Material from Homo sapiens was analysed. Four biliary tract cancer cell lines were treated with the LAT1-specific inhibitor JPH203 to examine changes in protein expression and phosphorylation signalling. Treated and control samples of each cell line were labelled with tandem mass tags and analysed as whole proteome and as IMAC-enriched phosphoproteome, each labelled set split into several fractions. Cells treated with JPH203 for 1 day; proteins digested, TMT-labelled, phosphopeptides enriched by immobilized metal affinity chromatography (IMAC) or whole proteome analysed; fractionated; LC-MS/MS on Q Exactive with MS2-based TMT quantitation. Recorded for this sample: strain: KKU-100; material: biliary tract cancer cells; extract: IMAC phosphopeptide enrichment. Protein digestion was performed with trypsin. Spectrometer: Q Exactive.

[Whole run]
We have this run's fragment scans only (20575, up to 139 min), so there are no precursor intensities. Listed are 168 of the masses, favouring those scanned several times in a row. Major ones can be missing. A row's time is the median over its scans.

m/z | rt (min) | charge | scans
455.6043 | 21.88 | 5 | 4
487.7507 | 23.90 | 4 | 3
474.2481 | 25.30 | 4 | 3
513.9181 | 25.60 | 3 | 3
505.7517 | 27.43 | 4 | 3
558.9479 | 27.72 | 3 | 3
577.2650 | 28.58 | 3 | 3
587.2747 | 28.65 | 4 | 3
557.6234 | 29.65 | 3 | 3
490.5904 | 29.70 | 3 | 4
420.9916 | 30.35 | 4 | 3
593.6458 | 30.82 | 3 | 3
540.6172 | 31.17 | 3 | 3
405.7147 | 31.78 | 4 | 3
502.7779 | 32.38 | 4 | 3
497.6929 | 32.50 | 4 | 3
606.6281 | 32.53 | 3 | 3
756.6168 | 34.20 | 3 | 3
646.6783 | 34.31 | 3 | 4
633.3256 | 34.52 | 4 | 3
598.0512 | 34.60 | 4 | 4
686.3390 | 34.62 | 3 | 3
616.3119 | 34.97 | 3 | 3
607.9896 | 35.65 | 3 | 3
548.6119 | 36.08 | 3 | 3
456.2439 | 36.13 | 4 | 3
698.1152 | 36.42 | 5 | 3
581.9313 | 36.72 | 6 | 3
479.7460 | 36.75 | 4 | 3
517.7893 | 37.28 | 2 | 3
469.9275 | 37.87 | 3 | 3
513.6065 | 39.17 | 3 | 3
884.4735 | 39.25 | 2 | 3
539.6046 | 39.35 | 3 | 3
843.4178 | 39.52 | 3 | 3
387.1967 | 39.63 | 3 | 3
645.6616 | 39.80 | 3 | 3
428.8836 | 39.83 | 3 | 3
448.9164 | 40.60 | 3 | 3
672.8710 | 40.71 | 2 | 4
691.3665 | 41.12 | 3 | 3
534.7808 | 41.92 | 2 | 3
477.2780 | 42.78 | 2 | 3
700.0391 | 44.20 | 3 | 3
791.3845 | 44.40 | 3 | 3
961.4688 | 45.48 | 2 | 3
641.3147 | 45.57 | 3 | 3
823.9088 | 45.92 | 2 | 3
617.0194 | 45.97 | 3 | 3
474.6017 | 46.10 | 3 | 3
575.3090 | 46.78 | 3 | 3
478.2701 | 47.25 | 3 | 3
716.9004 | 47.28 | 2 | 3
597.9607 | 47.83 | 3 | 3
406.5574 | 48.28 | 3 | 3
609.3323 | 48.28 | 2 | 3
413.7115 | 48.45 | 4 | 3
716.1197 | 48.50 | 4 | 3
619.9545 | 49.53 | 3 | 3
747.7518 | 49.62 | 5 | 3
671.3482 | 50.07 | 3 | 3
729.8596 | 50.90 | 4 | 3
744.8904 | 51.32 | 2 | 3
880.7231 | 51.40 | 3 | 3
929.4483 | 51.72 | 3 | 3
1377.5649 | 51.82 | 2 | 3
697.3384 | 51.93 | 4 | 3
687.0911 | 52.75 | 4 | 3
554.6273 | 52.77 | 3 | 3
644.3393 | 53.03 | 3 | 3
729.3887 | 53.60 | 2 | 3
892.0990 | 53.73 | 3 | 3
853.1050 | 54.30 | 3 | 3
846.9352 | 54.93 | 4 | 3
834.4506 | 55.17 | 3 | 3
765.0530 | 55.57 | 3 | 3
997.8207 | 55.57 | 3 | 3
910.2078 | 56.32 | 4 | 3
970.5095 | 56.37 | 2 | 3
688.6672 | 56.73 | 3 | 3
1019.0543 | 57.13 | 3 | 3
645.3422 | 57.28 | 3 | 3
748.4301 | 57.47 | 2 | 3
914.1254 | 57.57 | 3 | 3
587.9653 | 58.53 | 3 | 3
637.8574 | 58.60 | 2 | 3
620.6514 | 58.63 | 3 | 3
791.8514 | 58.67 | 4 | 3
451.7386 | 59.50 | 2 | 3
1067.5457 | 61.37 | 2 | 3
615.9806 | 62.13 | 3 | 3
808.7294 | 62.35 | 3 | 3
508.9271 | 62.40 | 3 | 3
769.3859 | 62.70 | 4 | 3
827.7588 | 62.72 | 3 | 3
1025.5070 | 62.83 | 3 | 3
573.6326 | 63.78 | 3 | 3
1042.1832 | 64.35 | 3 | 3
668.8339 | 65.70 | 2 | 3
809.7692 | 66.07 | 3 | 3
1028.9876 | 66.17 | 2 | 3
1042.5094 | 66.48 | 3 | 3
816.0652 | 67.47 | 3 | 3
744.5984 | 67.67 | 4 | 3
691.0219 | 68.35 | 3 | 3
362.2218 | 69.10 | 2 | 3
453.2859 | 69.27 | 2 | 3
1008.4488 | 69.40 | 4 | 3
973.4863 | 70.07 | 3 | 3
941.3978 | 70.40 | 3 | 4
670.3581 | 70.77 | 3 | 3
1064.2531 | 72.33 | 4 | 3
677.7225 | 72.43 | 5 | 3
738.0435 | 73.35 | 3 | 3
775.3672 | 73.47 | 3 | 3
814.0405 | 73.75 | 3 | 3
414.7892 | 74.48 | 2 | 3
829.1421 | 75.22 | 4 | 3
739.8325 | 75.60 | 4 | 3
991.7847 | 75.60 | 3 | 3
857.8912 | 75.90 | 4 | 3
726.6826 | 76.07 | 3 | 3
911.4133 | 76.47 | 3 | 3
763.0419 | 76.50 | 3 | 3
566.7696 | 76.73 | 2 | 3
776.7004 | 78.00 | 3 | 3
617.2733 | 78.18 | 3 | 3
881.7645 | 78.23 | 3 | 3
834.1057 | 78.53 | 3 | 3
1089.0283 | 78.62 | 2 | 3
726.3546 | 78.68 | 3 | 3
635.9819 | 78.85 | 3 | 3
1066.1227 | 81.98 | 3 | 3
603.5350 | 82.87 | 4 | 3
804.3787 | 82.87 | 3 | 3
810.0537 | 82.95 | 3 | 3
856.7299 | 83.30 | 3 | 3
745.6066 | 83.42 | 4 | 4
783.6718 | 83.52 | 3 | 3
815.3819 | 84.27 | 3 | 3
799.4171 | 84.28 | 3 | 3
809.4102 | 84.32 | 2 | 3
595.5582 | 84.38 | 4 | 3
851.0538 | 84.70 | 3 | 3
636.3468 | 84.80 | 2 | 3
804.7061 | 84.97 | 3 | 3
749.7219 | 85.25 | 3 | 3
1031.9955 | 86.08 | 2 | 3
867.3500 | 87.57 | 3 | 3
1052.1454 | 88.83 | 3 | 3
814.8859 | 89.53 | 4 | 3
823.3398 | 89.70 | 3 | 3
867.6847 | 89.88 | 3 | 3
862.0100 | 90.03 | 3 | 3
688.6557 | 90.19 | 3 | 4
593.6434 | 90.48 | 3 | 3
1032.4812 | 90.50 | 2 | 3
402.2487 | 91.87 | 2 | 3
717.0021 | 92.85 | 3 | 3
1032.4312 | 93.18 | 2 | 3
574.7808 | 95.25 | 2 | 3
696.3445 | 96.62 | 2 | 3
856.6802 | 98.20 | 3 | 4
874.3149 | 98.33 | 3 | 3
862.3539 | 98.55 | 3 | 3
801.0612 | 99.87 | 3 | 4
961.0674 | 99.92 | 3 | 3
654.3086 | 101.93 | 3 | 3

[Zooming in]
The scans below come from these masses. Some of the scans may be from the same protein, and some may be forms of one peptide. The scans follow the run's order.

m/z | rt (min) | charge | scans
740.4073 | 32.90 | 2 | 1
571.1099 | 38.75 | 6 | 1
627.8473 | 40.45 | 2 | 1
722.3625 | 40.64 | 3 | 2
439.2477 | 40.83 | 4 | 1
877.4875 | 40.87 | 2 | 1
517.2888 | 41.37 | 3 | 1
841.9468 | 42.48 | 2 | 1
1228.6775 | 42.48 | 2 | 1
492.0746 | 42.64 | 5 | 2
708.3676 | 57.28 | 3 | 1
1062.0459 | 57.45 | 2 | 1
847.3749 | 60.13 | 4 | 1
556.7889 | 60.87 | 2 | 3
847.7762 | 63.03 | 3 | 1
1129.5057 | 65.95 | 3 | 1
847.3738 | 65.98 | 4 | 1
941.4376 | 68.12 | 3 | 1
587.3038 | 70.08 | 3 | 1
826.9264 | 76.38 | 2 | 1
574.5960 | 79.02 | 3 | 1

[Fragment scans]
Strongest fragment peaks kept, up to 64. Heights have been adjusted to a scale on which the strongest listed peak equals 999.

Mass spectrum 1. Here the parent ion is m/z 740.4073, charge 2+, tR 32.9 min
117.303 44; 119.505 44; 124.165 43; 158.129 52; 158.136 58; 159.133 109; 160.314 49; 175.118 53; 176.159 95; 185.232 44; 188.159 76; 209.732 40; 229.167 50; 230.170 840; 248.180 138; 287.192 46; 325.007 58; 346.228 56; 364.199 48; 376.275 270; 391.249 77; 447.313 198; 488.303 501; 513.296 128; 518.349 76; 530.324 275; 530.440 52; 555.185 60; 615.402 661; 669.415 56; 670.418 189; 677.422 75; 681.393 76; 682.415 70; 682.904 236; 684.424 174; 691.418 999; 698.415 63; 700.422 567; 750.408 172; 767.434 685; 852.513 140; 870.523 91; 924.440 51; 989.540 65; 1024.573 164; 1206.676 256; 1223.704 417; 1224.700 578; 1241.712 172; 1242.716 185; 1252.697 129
Fragment assignments:
230.17	cleaved tag
287.19	b1
346.23	a2
376.28	y1
447.31	y2
513.30	b3-NH3
518.35	y3
530.32	b3
615.40	y4
670.42	a5
681.39	b5-NH3
684.42	y5-H3PO4
691.42	prec-H3PO4 2+
698.42	b5
767.43	b6-H3PO4
852.51	y7-H3PO4
What it could be:
#1 [TMT6plex]-GSRPAS[Phospho]PAAK[TMT6plex] (0.99)
From: KAT8 regulatory NSL complex subunit 3 (KANSL3, Q9P2N6)

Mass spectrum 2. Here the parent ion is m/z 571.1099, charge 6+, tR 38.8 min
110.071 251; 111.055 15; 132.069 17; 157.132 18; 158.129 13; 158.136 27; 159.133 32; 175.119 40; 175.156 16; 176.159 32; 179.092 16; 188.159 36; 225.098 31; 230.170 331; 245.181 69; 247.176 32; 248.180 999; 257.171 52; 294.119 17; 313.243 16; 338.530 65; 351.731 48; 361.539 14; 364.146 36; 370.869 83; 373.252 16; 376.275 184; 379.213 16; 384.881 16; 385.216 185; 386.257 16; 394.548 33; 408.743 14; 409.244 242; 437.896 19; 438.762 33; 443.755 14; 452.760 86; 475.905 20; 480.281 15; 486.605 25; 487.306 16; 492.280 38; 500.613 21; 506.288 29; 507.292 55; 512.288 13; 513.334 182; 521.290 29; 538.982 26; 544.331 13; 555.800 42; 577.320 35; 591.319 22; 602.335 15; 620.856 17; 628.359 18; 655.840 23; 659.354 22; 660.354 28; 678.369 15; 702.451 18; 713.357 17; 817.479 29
Fragment assignments: no assignments
What it could be: none found

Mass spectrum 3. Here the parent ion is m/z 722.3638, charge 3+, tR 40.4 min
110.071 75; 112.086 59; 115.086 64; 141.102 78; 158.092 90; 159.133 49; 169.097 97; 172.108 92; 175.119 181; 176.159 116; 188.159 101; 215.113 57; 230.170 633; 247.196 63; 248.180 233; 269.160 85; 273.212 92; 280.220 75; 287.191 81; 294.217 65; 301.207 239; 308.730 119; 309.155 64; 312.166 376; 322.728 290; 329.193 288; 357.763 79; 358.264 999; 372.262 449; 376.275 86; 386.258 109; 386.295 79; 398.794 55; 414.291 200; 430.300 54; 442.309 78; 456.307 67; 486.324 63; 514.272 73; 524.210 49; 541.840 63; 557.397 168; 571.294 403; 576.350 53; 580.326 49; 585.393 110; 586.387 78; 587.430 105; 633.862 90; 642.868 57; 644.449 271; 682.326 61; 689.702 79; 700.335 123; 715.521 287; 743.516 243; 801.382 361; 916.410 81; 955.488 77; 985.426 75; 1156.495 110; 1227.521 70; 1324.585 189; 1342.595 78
Fragment assignments:
112.09	Imm-R-NH3
141.10	internal PA-CO
158.09	y1-NH3
169.10	internal PA
175.12	y1
215.11	y2-NH3
230.17	cleaved tag
294.22	b1 2+
312.17	y3-NH3
322.73	b2 2+
329.19	y3
372.26	b3 2+
456.31	b5 2+
514.27	y5
541.84	b7 2+
571.29	y6
576.35	b8-H3PO4 2+
587.43	b1
633.86	b9-H3PO4 2+
644.45	b2
682.33	y7-H2O
689.70	prec-H3PO4 3+
700.34	y7
715.52	a3
743.52	b3
801.38	y8
916.41	y9
985.43	y10-H3PO4
1156.50	y12-H3PO4
1324.59	y14-H3PO4
What it could be:
#1 [TMT6plex]-K[TMT6plex]GVPAGNS[Phospho]DTEGGQPGR (0.99)
From: Apoptotic chromatin condensation inducer in the nucleus (ACIN1, Q9UKV3)

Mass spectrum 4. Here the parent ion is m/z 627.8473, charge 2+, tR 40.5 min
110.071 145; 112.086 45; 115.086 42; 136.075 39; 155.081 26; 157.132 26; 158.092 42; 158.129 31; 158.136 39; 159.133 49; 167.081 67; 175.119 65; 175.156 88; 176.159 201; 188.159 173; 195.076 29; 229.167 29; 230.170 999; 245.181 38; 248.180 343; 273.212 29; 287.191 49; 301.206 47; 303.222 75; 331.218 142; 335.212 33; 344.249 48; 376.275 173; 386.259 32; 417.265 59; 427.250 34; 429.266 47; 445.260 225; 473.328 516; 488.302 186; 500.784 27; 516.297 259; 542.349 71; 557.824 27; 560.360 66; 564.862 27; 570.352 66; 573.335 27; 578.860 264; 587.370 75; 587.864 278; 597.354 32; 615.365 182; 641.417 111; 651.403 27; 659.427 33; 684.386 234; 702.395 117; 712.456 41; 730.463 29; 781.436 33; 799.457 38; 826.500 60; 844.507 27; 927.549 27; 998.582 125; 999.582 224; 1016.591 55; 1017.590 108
Fragment assignments:
230.17	cleaved tag
303.22	a1
331.22	b1
376.28	y1
417.27	a2
427.25	b2-H2O
445.26	b2
473.33	y2
488.30	a3
516.30	b3
542.35	y3-H3PO4
578.86	prec-H3PO4 2+
587.37	a4
597.35	b4-H2O
615.37	b4
641.42	y4-H3PO4
684.39	b5-H3PO4
712.46	y5-H3PO4
781.44	b6-H3PO4
826.50	y6-H3PO4
What it could be:
#1 [TMT6plex]-TNAVS[Phospho]PK[TMT6plex] (0.99)
From: Dynamin-binding protein (DNMBP, Q6XZF7)

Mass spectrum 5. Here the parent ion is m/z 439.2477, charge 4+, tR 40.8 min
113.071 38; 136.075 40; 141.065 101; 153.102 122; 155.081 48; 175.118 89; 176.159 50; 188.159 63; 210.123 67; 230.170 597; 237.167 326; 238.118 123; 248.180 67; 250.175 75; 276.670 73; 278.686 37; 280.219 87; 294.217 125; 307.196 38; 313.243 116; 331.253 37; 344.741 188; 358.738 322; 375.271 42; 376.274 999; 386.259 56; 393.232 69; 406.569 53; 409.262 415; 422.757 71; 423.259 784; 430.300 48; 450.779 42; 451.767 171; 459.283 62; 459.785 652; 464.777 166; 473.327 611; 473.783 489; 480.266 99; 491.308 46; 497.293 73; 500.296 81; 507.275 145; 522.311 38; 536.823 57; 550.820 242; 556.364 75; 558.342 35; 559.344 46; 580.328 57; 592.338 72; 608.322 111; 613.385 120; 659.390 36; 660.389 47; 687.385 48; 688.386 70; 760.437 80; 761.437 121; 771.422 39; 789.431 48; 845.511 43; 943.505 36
Fragment assignments:
155.08	internal PG
230.17	cleaved tag
237.17	y2 2+
278.69	y3-H3PO4 2+
294.22	b1 2+
307.20	y4-H3PO4 2+
358.74	b2 2+
376.27	y1
423.26	b3 2+
464.78	b4-H2O 2+
473.33	y2
473.78	b4 2+
522.31	b5 2+
550.82	b6 2+
556.36	y3-H3PO4
592.34	b7-H3PO4 2+
613.39	y4-H3PO4
845.51	b3
What it could be:
#1 [TMT6plex]-K[TMT6plex]EETPGT[Phospho]PK[TMT6plex] (0.99)
From: Translocation protein SEC62 (SEC62, Q99442)

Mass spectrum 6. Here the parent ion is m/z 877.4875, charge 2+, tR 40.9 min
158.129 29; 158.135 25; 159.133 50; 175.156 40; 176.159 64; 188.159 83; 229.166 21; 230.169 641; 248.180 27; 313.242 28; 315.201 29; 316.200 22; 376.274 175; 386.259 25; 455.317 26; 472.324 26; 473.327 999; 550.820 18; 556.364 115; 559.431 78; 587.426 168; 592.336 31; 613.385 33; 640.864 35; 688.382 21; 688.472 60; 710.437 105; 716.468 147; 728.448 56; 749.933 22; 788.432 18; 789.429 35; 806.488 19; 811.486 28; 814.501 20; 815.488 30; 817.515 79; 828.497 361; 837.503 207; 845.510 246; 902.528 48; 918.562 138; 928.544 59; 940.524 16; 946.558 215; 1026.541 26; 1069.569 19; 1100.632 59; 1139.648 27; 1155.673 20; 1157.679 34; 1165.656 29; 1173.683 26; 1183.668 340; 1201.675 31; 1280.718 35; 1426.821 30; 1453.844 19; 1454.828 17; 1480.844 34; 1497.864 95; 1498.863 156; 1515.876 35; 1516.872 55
The same neutral mass as scan 5, at another charge and at about the same time. Recurring here: that scan's b3, b6 2+, y1 and y2.
Fragment assignments:
230.17	cleaved tag
376.27	y1
455.32	y2-H2O
473.33	y2
550.82	b6 2+
556.36	y3-H3PO4
559.43	a1
587.43	b1
592.34	b7-H3PO4 2+
613.39	y4-H3PO4
640.86	b8-H3PO4 2+
688.47	a2
710.44	y5-H3PO4
716.47	b2
811.49	y6-H3PO4
817.52	a3
828.50	prec-H3PO4 2+
845.51	b3
918.56	a4
928.54	b4-H2O
940.52	y7-H3PO4
946.56	b4
1069.57	y8-H3PO4
1100.63	b6
1183.67	b7-H3PO4
1280.72	b8-H3PO4
What it could be:
#1 [TMT6plex]-K[TMT6plex]EETPGT[Phospho]PK[TMT6plex] (0.99)
From: Translocation protein SEC62 (SEC62, Q99442)

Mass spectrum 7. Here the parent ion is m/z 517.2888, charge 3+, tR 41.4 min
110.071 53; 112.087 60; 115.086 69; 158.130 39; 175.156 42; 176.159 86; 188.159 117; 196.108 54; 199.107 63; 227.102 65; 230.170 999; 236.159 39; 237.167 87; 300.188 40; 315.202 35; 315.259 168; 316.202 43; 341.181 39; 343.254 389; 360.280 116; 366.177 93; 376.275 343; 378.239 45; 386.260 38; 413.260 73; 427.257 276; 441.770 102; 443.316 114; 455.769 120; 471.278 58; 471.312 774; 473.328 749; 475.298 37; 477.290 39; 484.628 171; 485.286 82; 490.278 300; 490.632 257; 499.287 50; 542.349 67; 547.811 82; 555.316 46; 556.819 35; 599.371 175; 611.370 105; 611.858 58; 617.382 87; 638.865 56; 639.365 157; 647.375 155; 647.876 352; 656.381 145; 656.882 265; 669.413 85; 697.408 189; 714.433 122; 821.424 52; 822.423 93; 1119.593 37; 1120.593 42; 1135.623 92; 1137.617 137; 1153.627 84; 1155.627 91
Fragment assignments:
112.09	Imm-R-NH3
199.11	internal PE-CO
227.10	internal PE
230.17	cleaved tag
237.17	y2 2+
300.19	y4-H3PO4 2+
315.26	a1
343.25	b1
376.28	y1
378.24	y5-H3PO4 2+
427.26	b5 2+
443.32	a2
455.77	b6 2+
471.31	b2
473.33	y2
484.63	prec-H3PO4 3+
490.28	b7-H3PO4 2+
542.35	y3-H3PO4
555.32	y8-H3PO4 2+
599.37	y4-H3PO4
669.41	a4
697.41	b4
What it could be:
#1 [TMT6plex]-LQPERGS[Phospho]PK[TMT6plex] (0.99)
From: Apoptotic chromatin condensation inducer in the nucleus (ACIN1, Q9UKV3)

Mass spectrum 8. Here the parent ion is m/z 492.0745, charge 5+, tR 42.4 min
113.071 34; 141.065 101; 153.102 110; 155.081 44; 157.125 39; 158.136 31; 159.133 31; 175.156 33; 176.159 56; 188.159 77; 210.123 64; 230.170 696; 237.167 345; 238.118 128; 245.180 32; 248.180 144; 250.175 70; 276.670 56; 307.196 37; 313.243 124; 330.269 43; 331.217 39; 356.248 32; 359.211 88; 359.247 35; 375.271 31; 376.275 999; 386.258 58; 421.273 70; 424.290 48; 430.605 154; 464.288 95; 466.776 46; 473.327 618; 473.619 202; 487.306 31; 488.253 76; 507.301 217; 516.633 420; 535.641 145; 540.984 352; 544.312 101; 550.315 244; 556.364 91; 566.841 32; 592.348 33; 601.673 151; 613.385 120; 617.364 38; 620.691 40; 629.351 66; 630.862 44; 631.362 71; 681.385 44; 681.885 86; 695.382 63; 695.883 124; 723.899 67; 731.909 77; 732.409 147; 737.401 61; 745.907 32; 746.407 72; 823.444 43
Against scan 5, this peptide measures about 702.37 Da heavier. Recurring here: scan 5's y1, y2 and y2 2+.
Fragment assignments:
155.08	internal PG
230.17	cleaved tag
237.17	y2 2+
307.20	y4-H3PO4 2+
331.22	a1
359.21	b1
359.25	y1-NH3
376.28	y1
430.61	b5 3+
466.78	b4 2+
473.33	y2
473.62	b6 3+
487.31	internal K[TMT6plex]E
488.25	b2
516.63	b7 3+
550.32	b8 3+
556.36	y3-H3PO4
601.67	b10 3+
613.39	y4-H3PO4
What it could be:
#1 [TMT6plex]-EESK[TMT6plex]K[TMT6plex]EETPGT[Phospho]PK[TMT6plex] (0.95)
From: Translocation protein SEC62 (SEC62, Q99442)

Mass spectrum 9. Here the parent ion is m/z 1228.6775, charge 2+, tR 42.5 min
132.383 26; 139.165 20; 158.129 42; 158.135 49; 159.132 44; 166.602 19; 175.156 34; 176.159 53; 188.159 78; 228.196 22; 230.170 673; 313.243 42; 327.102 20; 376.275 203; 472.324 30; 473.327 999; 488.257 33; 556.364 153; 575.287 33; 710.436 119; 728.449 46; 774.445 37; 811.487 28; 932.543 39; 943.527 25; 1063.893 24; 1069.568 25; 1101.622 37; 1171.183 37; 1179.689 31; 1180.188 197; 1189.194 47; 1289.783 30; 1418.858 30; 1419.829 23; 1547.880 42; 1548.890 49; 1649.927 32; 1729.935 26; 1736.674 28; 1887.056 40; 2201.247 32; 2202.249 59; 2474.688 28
The same neutral mass as scan 8, in a different charge state and at about the same time. A modification may sit on another residue here, which would move the fragments between the two sites. Shared peaks include that scan's b2, y1 and y2.
Fragment assignments:
230.17	cleaved tag
376.28	y1
473.33	y2
488.26	b2
556.36	y3-H2O
575.29	b3
710.44	y5-H2O
728.45	y5
774.45	b7 2+
811.49	y6-H3PO4
932.54	b4
943.53	b11-H3PO4 2+
1069.57	y8-H3PO4
1179.69	prec-H3PO4 2+
1418.86	b6
1547.88	b7
1548.89	b7 M+1
What it could be:
#1 [TMT6plex]-EESK[TMT6plex]K[TMT6plex]EET[Phospho]PGTPK[TMT6plex] (0.85)
#2 [TMT6plex]-EESK[TMT6plex]K[TMT6plex]EETPGT[Phospho]PK[TMT6plex] (0.10)
From: Translocation protein SEC62 (SEC62, Q99442)

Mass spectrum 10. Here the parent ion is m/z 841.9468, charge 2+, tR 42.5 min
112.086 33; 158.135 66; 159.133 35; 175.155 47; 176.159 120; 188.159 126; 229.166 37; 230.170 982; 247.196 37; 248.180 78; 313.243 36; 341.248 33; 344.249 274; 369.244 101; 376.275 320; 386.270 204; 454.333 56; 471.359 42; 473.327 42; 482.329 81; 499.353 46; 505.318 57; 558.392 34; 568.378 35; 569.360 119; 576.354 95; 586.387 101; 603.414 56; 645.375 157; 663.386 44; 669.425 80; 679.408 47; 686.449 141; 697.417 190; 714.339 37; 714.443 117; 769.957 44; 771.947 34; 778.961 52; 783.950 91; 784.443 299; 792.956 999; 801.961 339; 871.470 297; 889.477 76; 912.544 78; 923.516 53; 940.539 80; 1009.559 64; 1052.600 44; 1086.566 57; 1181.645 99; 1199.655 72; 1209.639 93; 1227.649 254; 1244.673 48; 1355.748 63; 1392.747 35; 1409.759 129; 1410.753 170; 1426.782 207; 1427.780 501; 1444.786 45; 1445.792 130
Fragment assignments:
112.09	Imm-R-NH3
230.17	cleaved tag
376.28	y1
386.27	b1
471.36	a2
482.33	b2-NH3
499.35	b2
505.32	y2
558.39	a3
568.38	b3-H2O
569.36	b3-NH3
576.35	y3
586.39	b3
645.38	y4-H3PO4
686.45	a4
697.42	b4-NH3
714.44	b4
792.96	prec-H3PO4 2+
871.47	y6-H3PO4
912.54	a6
923.52	b6-NH3
940.54	b6
1009.56	b7-H3PO4
1086.57	y8-H3PO4
1199.66	y9-H3PO4
1209.64	b9-H3PO4
What it could be:
#1 [TMT6plex]-RLSQPES[Phospho]AEK[TMT6plex] (0.99)
From: Apoptotic chromatin condensation inducer in the nucleus (ACIN1, Q9UKV3)

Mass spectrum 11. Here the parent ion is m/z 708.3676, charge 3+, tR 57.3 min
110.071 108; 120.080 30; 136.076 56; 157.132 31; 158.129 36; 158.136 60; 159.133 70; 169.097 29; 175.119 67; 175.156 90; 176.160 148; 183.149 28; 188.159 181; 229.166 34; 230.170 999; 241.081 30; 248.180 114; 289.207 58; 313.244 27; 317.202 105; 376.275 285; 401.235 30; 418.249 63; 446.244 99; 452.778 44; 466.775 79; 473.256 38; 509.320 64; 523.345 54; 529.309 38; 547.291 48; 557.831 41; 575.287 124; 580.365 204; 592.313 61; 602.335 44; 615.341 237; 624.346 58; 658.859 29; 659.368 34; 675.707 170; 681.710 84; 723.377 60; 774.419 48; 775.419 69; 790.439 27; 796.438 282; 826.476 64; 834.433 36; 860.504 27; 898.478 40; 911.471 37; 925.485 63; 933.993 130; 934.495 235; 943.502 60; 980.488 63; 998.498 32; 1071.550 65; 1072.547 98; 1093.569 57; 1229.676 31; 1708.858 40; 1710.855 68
Fragment assignments:
120.08	Imm-F
230.17	cleaved tag
289.21	a1
317.20	b1
376.28	y1
418.25	a2
446.24	b2
466.78	b4 2+
523.35	y2
547.29	a3
557.83	b6-H3PO4 2+
575.29	b3
580.37	y3
615.34	b7-H3PO4 2+
658.86	b8-H3PO4 2+
675.71	prec-H3PO4 3+
723.38	b9-H3PO4 2+
790.44	y10-H3PO4 2+
796.44	y5
911.47	y6
980.49	y7-H3PO4
1093.57	y8-H3PO4
1229.68	b7-H3PO4
What it could be:
#1 [TMT6plex]-SEEK[TMT6plex]IS[Phospho]DSEGFK[TMT6plex] (0.99)
From: Splicing factor, proline- and glutamine-rich (SFPQ, P23246)

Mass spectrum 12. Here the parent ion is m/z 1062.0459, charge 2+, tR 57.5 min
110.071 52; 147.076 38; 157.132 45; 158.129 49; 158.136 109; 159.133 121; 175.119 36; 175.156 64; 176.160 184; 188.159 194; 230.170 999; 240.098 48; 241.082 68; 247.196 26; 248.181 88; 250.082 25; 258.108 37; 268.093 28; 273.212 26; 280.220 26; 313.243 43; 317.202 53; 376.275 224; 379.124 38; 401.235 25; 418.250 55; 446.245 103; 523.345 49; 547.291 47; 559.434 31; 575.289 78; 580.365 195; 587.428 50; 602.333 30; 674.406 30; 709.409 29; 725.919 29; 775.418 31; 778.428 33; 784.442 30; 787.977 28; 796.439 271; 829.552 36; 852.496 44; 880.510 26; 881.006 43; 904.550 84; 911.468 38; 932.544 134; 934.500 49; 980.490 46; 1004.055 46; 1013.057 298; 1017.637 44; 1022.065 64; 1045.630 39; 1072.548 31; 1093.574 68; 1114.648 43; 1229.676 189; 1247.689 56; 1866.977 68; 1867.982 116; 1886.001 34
Same neutral mass as scan 11, in a different charge state and at about the same time. Shared peaks include that scan's b1, b2, b3, y1, y2, y3, y5 and y6.
Fragment assignments:
230.17	cleaved tag
317.20	b1
376.28	y1
418.25	a2
446.25	b2
523.35	y2
547.29	a3
575.29	b3
580.37	y3
709.41	y4
725.92	y9-H3PO4 2+
778.43	y5-H2O
796.44	y5
904.55	a4
911.47	y6
932.54	b4
980.49	y7-H3PO4
1013.06	prec-H3PO4 2+
1017.64	a5
1045.63	b5
1093.57	y8-H3PO4
1114.65	b6-H3PO4
1229.68	b7-H3PO4
What it could be:
#1 [TMT6plex]-SEEK[TMT6plex]IS[Phospho]DSEGFK[TMT6plex] (0.99)
From: Splicing factor, proline- and glutamine-rich (SFPQ, P23246)

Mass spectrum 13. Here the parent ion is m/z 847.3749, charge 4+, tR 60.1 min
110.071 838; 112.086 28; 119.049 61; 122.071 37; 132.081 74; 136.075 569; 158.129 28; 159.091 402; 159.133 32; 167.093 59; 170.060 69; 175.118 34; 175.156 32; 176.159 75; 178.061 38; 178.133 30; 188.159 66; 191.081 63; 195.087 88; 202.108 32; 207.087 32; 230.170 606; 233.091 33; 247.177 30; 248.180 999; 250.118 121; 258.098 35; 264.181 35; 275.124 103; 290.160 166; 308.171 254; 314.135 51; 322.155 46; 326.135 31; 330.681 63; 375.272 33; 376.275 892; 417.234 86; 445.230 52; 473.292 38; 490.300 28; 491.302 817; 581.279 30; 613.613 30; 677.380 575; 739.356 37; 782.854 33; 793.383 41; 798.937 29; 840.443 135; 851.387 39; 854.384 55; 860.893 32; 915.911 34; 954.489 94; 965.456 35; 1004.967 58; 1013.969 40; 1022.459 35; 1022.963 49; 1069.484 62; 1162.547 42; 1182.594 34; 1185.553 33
Fragment assignments:
110.07	Imm-H
112.09	Imm-R-NH3
136.08	Imm-Y
159.09	Imm-W
167.09	internal GH-CO
195.09	internal GH
230.17	cleaved tag
275.12	internal HH
330.68	y3-NH3 2+
376.28	y1
473.29	y2-H2O
491.30	y2
581.28	b9-H3PO4 2+
677.38	y3
840.44	y4
851.39	y11-H2O 2+
954.49	y5
1182.59	y7
What it could be:
#1 [TMT6plex]-IGHHS[Phospho]TSDDSSAYRS[Phospho]VDEVNYWDK[TMT6plex] (0.15)
#2 [TMT6plex]-IGHHS[Phospho]TSDDS[Phospho]SAYRSVDEVNYWDK[TMT6plex] (0.10)
#3 [TMT6plex]-IGHHS[Phospho]TSDDSS[Phospho]AYRSVDEVNYWDK[TMT6plex] (0.10)
#4 [TMT6plex]-IGHHSTS[Phospho]DDSSAYRS[Phospho]VDEVNYWDK[TMT6plex] (0.05)
#5 something else (0.60)
From: 2-oxoisovalerate dehydrogenase subunit alpha, mitochondrial (BCKDHA, P12694), if the peptide is right

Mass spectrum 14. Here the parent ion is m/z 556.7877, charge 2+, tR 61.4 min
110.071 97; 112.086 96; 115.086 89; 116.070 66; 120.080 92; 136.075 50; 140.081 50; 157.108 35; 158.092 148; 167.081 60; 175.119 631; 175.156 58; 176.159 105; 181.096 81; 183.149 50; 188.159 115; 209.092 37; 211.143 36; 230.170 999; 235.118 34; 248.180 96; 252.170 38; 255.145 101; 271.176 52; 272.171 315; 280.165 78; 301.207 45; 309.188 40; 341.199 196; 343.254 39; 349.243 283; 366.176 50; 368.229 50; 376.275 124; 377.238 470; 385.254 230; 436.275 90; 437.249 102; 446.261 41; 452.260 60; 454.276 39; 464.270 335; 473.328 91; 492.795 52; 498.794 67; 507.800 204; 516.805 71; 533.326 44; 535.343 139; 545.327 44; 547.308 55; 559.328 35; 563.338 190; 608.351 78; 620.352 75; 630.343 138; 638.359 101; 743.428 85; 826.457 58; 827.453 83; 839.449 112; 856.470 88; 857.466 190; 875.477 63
Fragment assignments:
112.09	Imm-R-NH3
120.08	Imm-F
157.11	y1-H2O
158.09	y1-NH3
175.12	y1
230.17	cleaved tag
255.15	y2-NH3
272.17	y2
349.24	a1
377.24	b1
436.28	a2
446.26	b2-H2O
452.26	y4-H3PO4
464.27	b2
507.80	prec-H3PO4 2+
535.34	a3
545.33	b3-H2O
563.34	b3
638.36	y6-H3PO4
743.43	b5-H3PO4
What it could be:
#1 [TMT6plex]-FSVPT[Phospho]PR (0.99)
From: Mediator of RNA polymerase II transcription subunit 13-like (MED13L, Q71F56)

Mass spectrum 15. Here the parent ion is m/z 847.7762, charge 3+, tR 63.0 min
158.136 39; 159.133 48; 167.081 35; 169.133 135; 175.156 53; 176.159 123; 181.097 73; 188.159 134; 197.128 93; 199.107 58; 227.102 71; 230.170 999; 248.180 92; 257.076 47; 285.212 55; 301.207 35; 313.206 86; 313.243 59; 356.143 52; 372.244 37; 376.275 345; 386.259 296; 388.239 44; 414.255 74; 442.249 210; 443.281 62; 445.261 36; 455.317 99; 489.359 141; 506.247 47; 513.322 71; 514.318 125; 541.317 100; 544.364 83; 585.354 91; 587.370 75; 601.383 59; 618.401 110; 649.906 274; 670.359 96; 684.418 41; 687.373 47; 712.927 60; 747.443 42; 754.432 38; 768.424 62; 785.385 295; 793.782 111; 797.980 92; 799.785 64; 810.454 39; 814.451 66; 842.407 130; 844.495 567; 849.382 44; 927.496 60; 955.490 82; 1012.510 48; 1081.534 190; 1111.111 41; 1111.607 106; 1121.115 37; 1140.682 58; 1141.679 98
Fragment assignments:
230.17	cleaved tag
356.14	internal PEE
376.28	y1
442.25	b2-CH4SO
489.36	y2
506.25	b2
541.32	b3-CH4SO
601.38	y6 2+
618.40	y3
649.91	y7 2+
670.36	b4-CH4SO
684.42	y8-H3PO4 2+
712.93	y9-H3PO4 2+
747.44	y4
785.39	b5-CH4SO
797.98	y11-H3PO4 2+
810.45	internal PK[TMT6plex]PEE
842.41	b6-CH4SO
844.50	y5
849.38	b5
955.49	b7-CH4SO
1012.51	b8-CH4SO
What it could be:
#1 [TMT6plex]-M[Oxidation]EVEDGLGS[Phospho]PK[TMT6plex]PEEIK[TMT6plex] (0.99)
From: Mediator of RNA polymerase II transcription subunit 13-like (MED13L, Q71F56)

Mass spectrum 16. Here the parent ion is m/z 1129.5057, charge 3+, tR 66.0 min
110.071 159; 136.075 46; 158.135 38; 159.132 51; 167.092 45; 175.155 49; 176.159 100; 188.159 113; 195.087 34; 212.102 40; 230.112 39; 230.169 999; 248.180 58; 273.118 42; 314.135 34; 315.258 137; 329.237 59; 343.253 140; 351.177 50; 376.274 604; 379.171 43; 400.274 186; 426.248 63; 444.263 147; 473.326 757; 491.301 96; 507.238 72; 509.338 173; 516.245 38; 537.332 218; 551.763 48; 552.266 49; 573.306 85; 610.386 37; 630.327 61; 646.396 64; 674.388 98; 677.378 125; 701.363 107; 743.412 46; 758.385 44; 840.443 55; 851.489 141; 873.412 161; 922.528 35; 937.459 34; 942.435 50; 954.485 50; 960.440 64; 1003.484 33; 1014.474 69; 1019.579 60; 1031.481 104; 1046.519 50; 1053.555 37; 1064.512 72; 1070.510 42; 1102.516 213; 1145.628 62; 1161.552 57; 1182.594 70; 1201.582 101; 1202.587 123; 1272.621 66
Fragment assignments:
110.07	Imm-H
136.08	Imm-Y
230.17	cleaved tag
315.26	a1
343.25	b1
376.27	y1
400.27	b2
491.30	y2
509.34	a3
537.33	b3
646.40	a4
674.39	b4
677.38	y3
743.41	b5-H3PO4
840.44	y4
937.46	y5-NH3
942.44	b6
954.49	y5
1046.52	b8-H3PO4
1053.56	y6
1161.55	b9-H3PO4
1182.59	y7
What it could be:
#1 [TMT6plex]-IGHHS[Phospho]TSDDSSAYRS[Phospho]VDEVNYWDK[TMT6plex] (0.30)
#2 [TMT6plex]-IGHHS[Phospho]TSDDSSAY[Phospho]RSVDEVNYWDK[TMT6plex] (0.20)
#3 [TMT6plex]-IGHHS[Phospho]TSDDS[Phospho]SAYRSVDEVNYWDK[TMT6plex] (0.05)
#4 [TMT6plex]-IGHHST[Phospho]SDDSSAYRS[Phospho]VDEVNYWDK[TMT6plex] (0.05)
#5 something else (0.40)
From: 2-oxoisovalerate dehydrogenase subunit alpha, mitochondrial (BCKDHA, P12694), if the peptide is right

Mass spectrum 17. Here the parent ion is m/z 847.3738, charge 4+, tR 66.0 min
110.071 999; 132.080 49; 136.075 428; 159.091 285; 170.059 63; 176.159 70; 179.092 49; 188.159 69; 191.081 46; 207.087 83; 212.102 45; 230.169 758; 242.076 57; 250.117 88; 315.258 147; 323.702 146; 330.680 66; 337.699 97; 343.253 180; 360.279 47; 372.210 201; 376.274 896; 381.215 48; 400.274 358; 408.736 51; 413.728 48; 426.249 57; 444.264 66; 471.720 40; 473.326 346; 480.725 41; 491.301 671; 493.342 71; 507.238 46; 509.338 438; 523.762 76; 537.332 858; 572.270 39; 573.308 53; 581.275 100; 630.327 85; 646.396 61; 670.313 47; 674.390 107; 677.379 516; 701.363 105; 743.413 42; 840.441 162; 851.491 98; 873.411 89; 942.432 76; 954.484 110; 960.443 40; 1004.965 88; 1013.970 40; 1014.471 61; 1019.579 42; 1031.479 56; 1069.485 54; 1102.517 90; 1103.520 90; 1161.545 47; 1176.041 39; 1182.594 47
Fragment assignments:
110.07	Imm-H
136.08	Imm-Y
159.09	Imm-W
230.17	cleaved tag
315.26	a1
330.68	y3-NH3 2+
337.70	b4 2+
343.25	b1
372.21	b5-H3PO4 2+
376.27	y1
400.27	b2
471.72	b6 2+
491.30	y2
509.34	a3
523.76	b8-H3PO4 2+
537.33	b3
581.28	b9-H3PO4 2+
646.40	a4
674.39	b4
677.38	y3
743.41	b5-H3PO4
840.44	y4
942.43	b6
954.48	y5
1161.55	b9-H3PO4
1182.59	y7
What it could be:
#1 [TMT6plex]-IGHHS[Phospho]TSDDSS[Phospho]AYRSVDEVNYWDK[TMT6plex] (0.25)
#2 [TMT6plex]-IGHHS[Phospho]TSDDS[Phospho]SAYRSVDEVNYWDK[TMT6plex] (0.20)
#3 [TMT6plex]-IGHHS[Phospho]TSDDSSAYRS[Phospho]VDEVNYWDK[TMT6plex] (0.20)
#4 [TMT6plex]-IGHHS[Phospho]TSDDSSAY[Phospho]RSVDEVNYWDK[TMT6plex] (0.15)
#5 something else (0.20)
From: 2-oxoisovalerate dehydrogenase subunit alpha, mitochondrial (BCKDHA, P12694), if the peptide is right

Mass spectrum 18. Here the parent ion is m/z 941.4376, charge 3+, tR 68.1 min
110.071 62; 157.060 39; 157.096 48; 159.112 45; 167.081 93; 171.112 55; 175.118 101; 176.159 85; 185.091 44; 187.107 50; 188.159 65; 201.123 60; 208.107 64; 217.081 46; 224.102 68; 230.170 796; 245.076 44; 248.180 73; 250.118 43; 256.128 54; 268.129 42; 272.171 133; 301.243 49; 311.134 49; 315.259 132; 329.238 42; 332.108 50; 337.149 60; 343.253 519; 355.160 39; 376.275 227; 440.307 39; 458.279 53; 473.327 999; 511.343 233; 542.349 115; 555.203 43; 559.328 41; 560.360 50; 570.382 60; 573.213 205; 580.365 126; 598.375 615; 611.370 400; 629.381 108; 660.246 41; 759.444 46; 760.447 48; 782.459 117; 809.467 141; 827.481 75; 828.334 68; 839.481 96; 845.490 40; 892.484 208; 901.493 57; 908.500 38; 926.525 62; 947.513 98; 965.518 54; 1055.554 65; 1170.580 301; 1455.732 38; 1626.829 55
Fragment assignments:
157.10	internal SP-CO
159.11	internal SV-CO
167.08	internal SP-H2O
185.09	internal SP
187.11	internal SV
201.12	internal LS
217.08	internal SE
230.17	cleaved tag
245.08	internal ED
256.13	internal PAS
272.17	y3-NH3 2+
315.26	a1
332.11	internal SED
343.25	b1
376.28	y1
440.31	b2
473.33	y2
511.34	b3
542.35	y3-H2O
560.36	y3
570.38	a4
573.21	internal PSGSED
580.37	b4-H2O
598.38	b4
629.38	y4-H2O
782.46	b6
827.48	y6-H2O
839.48	b7
845.49	y6
908.50	b8-H2O
1055.55	b9
1170.58	b10
What it could be:
#1 [TMT6plex]-LPASPSGSEDLSSVS[Phospho]SS[Phospho]PTSSPK[TMT6plex] (0.20)
#2 [TMT6plex]-LPASPSGSEDLSSVSS[Phospho]S[Phospho]PTSSPK[TMT6plex] (0.15)
#3 [TMT6plex]-LPASPSGSEDLSS[Phospho]VSSS[Phospho]PTSSPK[TMT6plex] (0.10)
#4 [TMT6plex]-LPASPSGSEDLS[Phospho]SVSSS[Phospho]PTSSPK[TMT6plex] (0.10)
#5 something else (0.45)
From: KAT8 regulatory NSL complex subunit 3 (KANSL3, Q9P2N6), if the peptide is right

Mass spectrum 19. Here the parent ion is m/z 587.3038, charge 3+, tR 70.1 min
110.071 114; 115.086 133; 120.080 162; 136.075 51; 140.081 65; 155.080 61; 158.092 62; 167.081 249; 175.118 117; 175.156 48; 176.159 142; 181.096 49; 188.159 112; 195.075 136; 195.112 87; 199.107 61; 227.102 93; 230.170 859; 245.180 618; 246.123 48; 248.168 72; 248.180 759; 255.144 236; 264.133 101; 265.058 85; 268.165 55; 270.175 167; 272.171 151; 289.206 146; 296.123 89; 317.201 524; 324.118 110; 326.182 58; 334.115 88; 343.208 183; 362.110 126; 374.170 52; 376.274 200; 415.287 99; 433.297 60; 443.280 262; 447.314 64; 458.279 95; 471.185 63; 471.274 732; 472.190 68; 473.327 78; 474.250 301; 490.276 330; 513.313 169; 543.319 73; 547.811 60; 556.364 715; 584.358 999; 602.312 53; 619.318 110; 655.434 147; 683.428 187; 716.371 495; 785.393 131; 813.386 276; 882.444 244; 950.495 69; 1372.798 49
Fragment assignments:
120.08	Imm-F
155.08	internal PG
158.09	y1-NH3
175.12	y1
195.11	internal PP
199.11	internal PE-CO
227.10	internal PE
230.17	cleaved tag
255.14	y2-NH3
265.06	internal PS[Phospho]
268.17	internal PGL
272.17	y2
289.21	a1
317.20	b1
326.18	y3-NH3
343.21	y3
362.11	internal PPS[Phospho]
374.17	internal PEF
443.28	a3
471.27	b3
490.28	y4
556.36	a4
584.36	b4
619.32	y5
655.43	a5
683.43	b5
716.37	y6
785.39	y7-H3PO4
882.44	y8-H3PO4
What it could be:
#1 [TMT6plex]-SPGLVPPS[Phospho]PEFAPR (0.99)
From: Zinc finger protein 768 (ZNF768, Q9H5H4)

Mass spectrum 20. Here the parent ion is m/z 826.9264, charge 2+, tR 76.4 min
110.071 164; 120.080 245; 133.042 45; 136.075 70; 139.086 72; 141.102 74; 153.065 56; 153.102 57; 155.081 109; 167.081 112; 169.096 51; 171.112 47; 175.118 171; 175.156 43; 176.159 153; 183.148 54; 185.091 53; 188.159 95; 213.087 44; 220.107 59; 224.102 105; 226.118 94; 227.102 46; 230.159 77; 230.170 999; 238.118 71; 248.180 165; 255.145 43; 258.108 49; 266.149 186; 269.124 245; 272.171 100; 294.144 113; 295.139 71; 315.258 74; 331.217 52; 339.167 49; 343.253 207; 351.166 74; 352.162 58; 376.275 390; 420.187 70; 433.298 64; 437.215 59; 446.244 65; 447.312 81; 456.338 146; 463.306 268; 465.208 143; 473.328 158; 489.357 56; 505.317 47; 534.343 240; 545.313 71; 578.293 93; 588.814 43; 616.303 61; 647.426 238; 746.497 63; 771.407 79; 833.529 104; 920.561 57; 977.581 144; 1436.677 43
Fragment assignments:
230.17	cleaved tag
269.12	internal PGN
294.14	b3-H3PO4
351.17	b4-H3PO4
376.28	y1
463.31	y2
465.21	b5-H3PO4
534.34	y3
578.29	b6-H3PO4
647.43	y4
746.50	y5
833.53	y6
920.56	y7
977.58	y8
What it could be:
#1 [Acetyl]-AT[Phospho]PGNLGSSVLASK[TMT6plex] (0.99)
From: Phosphatidylinositol 5-phosphate 4-kinase type-2 alpha (PIP4K2A, P48426)

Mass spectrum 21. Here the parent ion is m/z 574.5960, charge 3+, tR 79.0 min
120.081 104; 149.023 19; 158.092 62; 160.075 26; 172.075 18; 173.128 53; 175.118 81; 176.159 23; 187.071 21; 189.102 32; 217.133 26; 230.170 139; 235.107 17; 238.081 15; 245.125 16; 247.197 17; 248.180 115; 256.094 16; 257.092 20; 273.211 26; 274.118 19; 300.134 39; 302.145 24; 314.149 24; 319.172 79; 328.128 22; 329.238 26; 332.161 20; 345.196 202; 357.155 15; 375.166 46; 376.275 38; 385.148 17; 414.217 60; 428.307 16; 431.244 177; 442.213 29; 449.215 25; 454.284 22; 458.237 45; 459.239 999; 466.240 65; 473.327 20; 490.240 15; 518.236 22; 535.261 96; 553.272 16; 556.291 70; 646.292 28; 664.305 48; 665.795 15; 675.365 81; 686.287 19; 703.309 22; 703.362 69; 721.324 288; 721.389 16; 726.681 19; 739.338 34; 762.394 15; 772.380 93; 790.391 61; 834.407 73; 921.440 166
Fragment assignments:
120.08	Imm-F
158.09	y1-NH3
175.12	y1
187.07	internal GE
230.17	cleaved tag
235.11	internal FS
245.13	y2-NH3
302.15	y3-NH3
314.15	internal PFS-H2O
319.17	y3
332.16	internal PFS
345.20	b1
431.24	a2
442.21	b2-NH3
449.22	y4-NH3
459.24	b2
466.24	y4
535.26	y5-H3PO4
556.29	b3
664.31	y6-H3PO4
675.37	a4
703.36	b4
721.32	y7-H3PO4
762.39	a5
772.38	b5-H2O
790.39	b5
834.41	y8-H3PO4
921.44	y9-H3PO4
What it could be:
#1 [TMT6plex]-DNPFSLGES[Phospho]FGSR (0.98)
From: ADP-ribosylation factor GTPase-activating protein 2 (ARFGAP2, Q8N6H7)

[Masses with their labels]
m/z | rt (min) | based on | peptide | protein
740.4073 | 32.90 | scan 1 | [TMT6plex]-GSRPAS[Phospho]PAAK[TMT6plex] | KANSL3
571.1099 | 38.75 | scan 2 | unknown | -
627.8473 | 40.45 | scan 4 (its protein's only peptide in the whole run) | [TMT6plex]-TNAVS[Phospho]PK[TMT6plex] | DNMBP (rests on one peptide)
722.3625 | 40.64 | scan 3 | [TMT6plex]-K[TMT6plex]GVPAGNS[Phospho]DTEGGQPGR | ACIN1
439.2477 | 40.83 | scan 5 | [TMT6plex]-K[TMT6plex]EETPGT[Phospho]PK[TMT6plex] | SEC62
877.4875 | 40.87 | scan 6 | [TMT6plex]-K[TMT6plex]EETPGT[Phospho]PK[TMT6plex] | SEC62
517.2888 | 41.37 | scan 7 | [TMT6plex]-LQPERGS[Phospho]PK[TMT6plex] | ACIN1
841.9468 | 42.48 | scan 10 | [TMT6plex]-RLSQPES[Phospho]AEK[TMT6plex] | ACIN1
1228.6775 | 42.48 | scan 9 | [TMT6plex]-EESK[TMT6plex]K[TMT6plex]EET[Phospho]PGTPK[TMT6plex] (site uncertain) | SEC62
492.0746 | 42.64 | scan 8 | [TMT6plex]-EESK[TMT6plex]K[TMT6plex]EETPGT[Phospho]PK[TMT6plex] | SEC62
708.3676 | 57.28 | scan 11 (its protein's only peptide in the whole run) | [TMT6plex]-SEEK[TMT6plex]IS[Phospho]DSEGFK[TMT6plex] | SFPQ (rests on one peptide)
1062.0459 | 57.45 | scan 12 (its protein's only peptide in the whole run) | [TMT6plex]-SEEK[TMT6plex]IS[Phospho]DSEGFK[TMT6plex] | SFPQ (rests on one peptide)
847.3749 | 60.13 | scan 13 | [TMT6plex]-IGHHS[Phospho]TSDDSSAYRS[Phospho]VDEVNYWDK[TMT6plex] (only a guess) | BCKDHA, if the peptide is right
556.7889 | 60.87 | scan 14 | [TMT6plex]-FSVPT[Phospho]PR | MED13L
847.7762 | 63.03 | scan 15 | [TMT6plex]-M[Oxidation]EVEDGLGS[Phospho]PK[TMT6plex]PEEIK[TMT6plex] | MED13L
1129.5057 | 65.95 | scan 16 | [TMT6plex]-IGHHS[Phospho]TSDDSSAYRS[Phospho]VDEVNYWDK[TMT6plex] (only a guess) | BCKDHA, if the peptide is right
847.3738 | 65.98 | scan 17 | [TMT6plex]-IGHHS[Phospho]TSDDSS[Phospho]AYRSVDEVNYWDK[TMT6plex] (only a guess) | BCKDHA, if the peptide is right
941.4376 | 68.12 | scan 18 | [TMT6plex]-LPASPSGSEDLSSVS[Phospho]SS[Phospho]PTSSPK[TMT6plex] (only a guess) | KANSL3, if the peptide is right
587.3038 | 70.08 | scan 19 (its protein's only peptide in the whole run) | [TMT6plex]-SPGLVPPS[Phospho]PEFAPR | ZNF768 (rests on one peptide)
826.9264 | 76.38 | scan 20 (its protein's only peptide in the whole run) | [Acetyl]-AT[Phospho]PGNLGSSVLASK[TMT6plex] | PIP4K2A (rests on one peptide)
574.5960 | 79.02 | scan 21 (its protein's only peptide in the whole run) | [TMT6plex]-DNPFSLGES[Phospho]FGSR | ARFGAP2 (rests on one peptide)

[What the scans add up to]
- Scans 3, 7 and 10: 3 peptides of Apoptotic chromatin condensation inducer in the nucleus (ACIN1, Q9UKV3). These scans cover residues 708-717, 723-731 and 831-847 of its 1341 residues.
- Scans 5, 6, 8 and 9: 2 peptides of Translocation protein SEC62 (SEC62, Q99442). These scans cover residues 148-160 of its 399 residues.
- Scans 14 and 15: 2 peptides of Mediator of RNA polymerase II transcription subunit 13-like (MED13L, Q71F56). These scans cover residues 915-930 and 1046-1052 of its 2210 residues.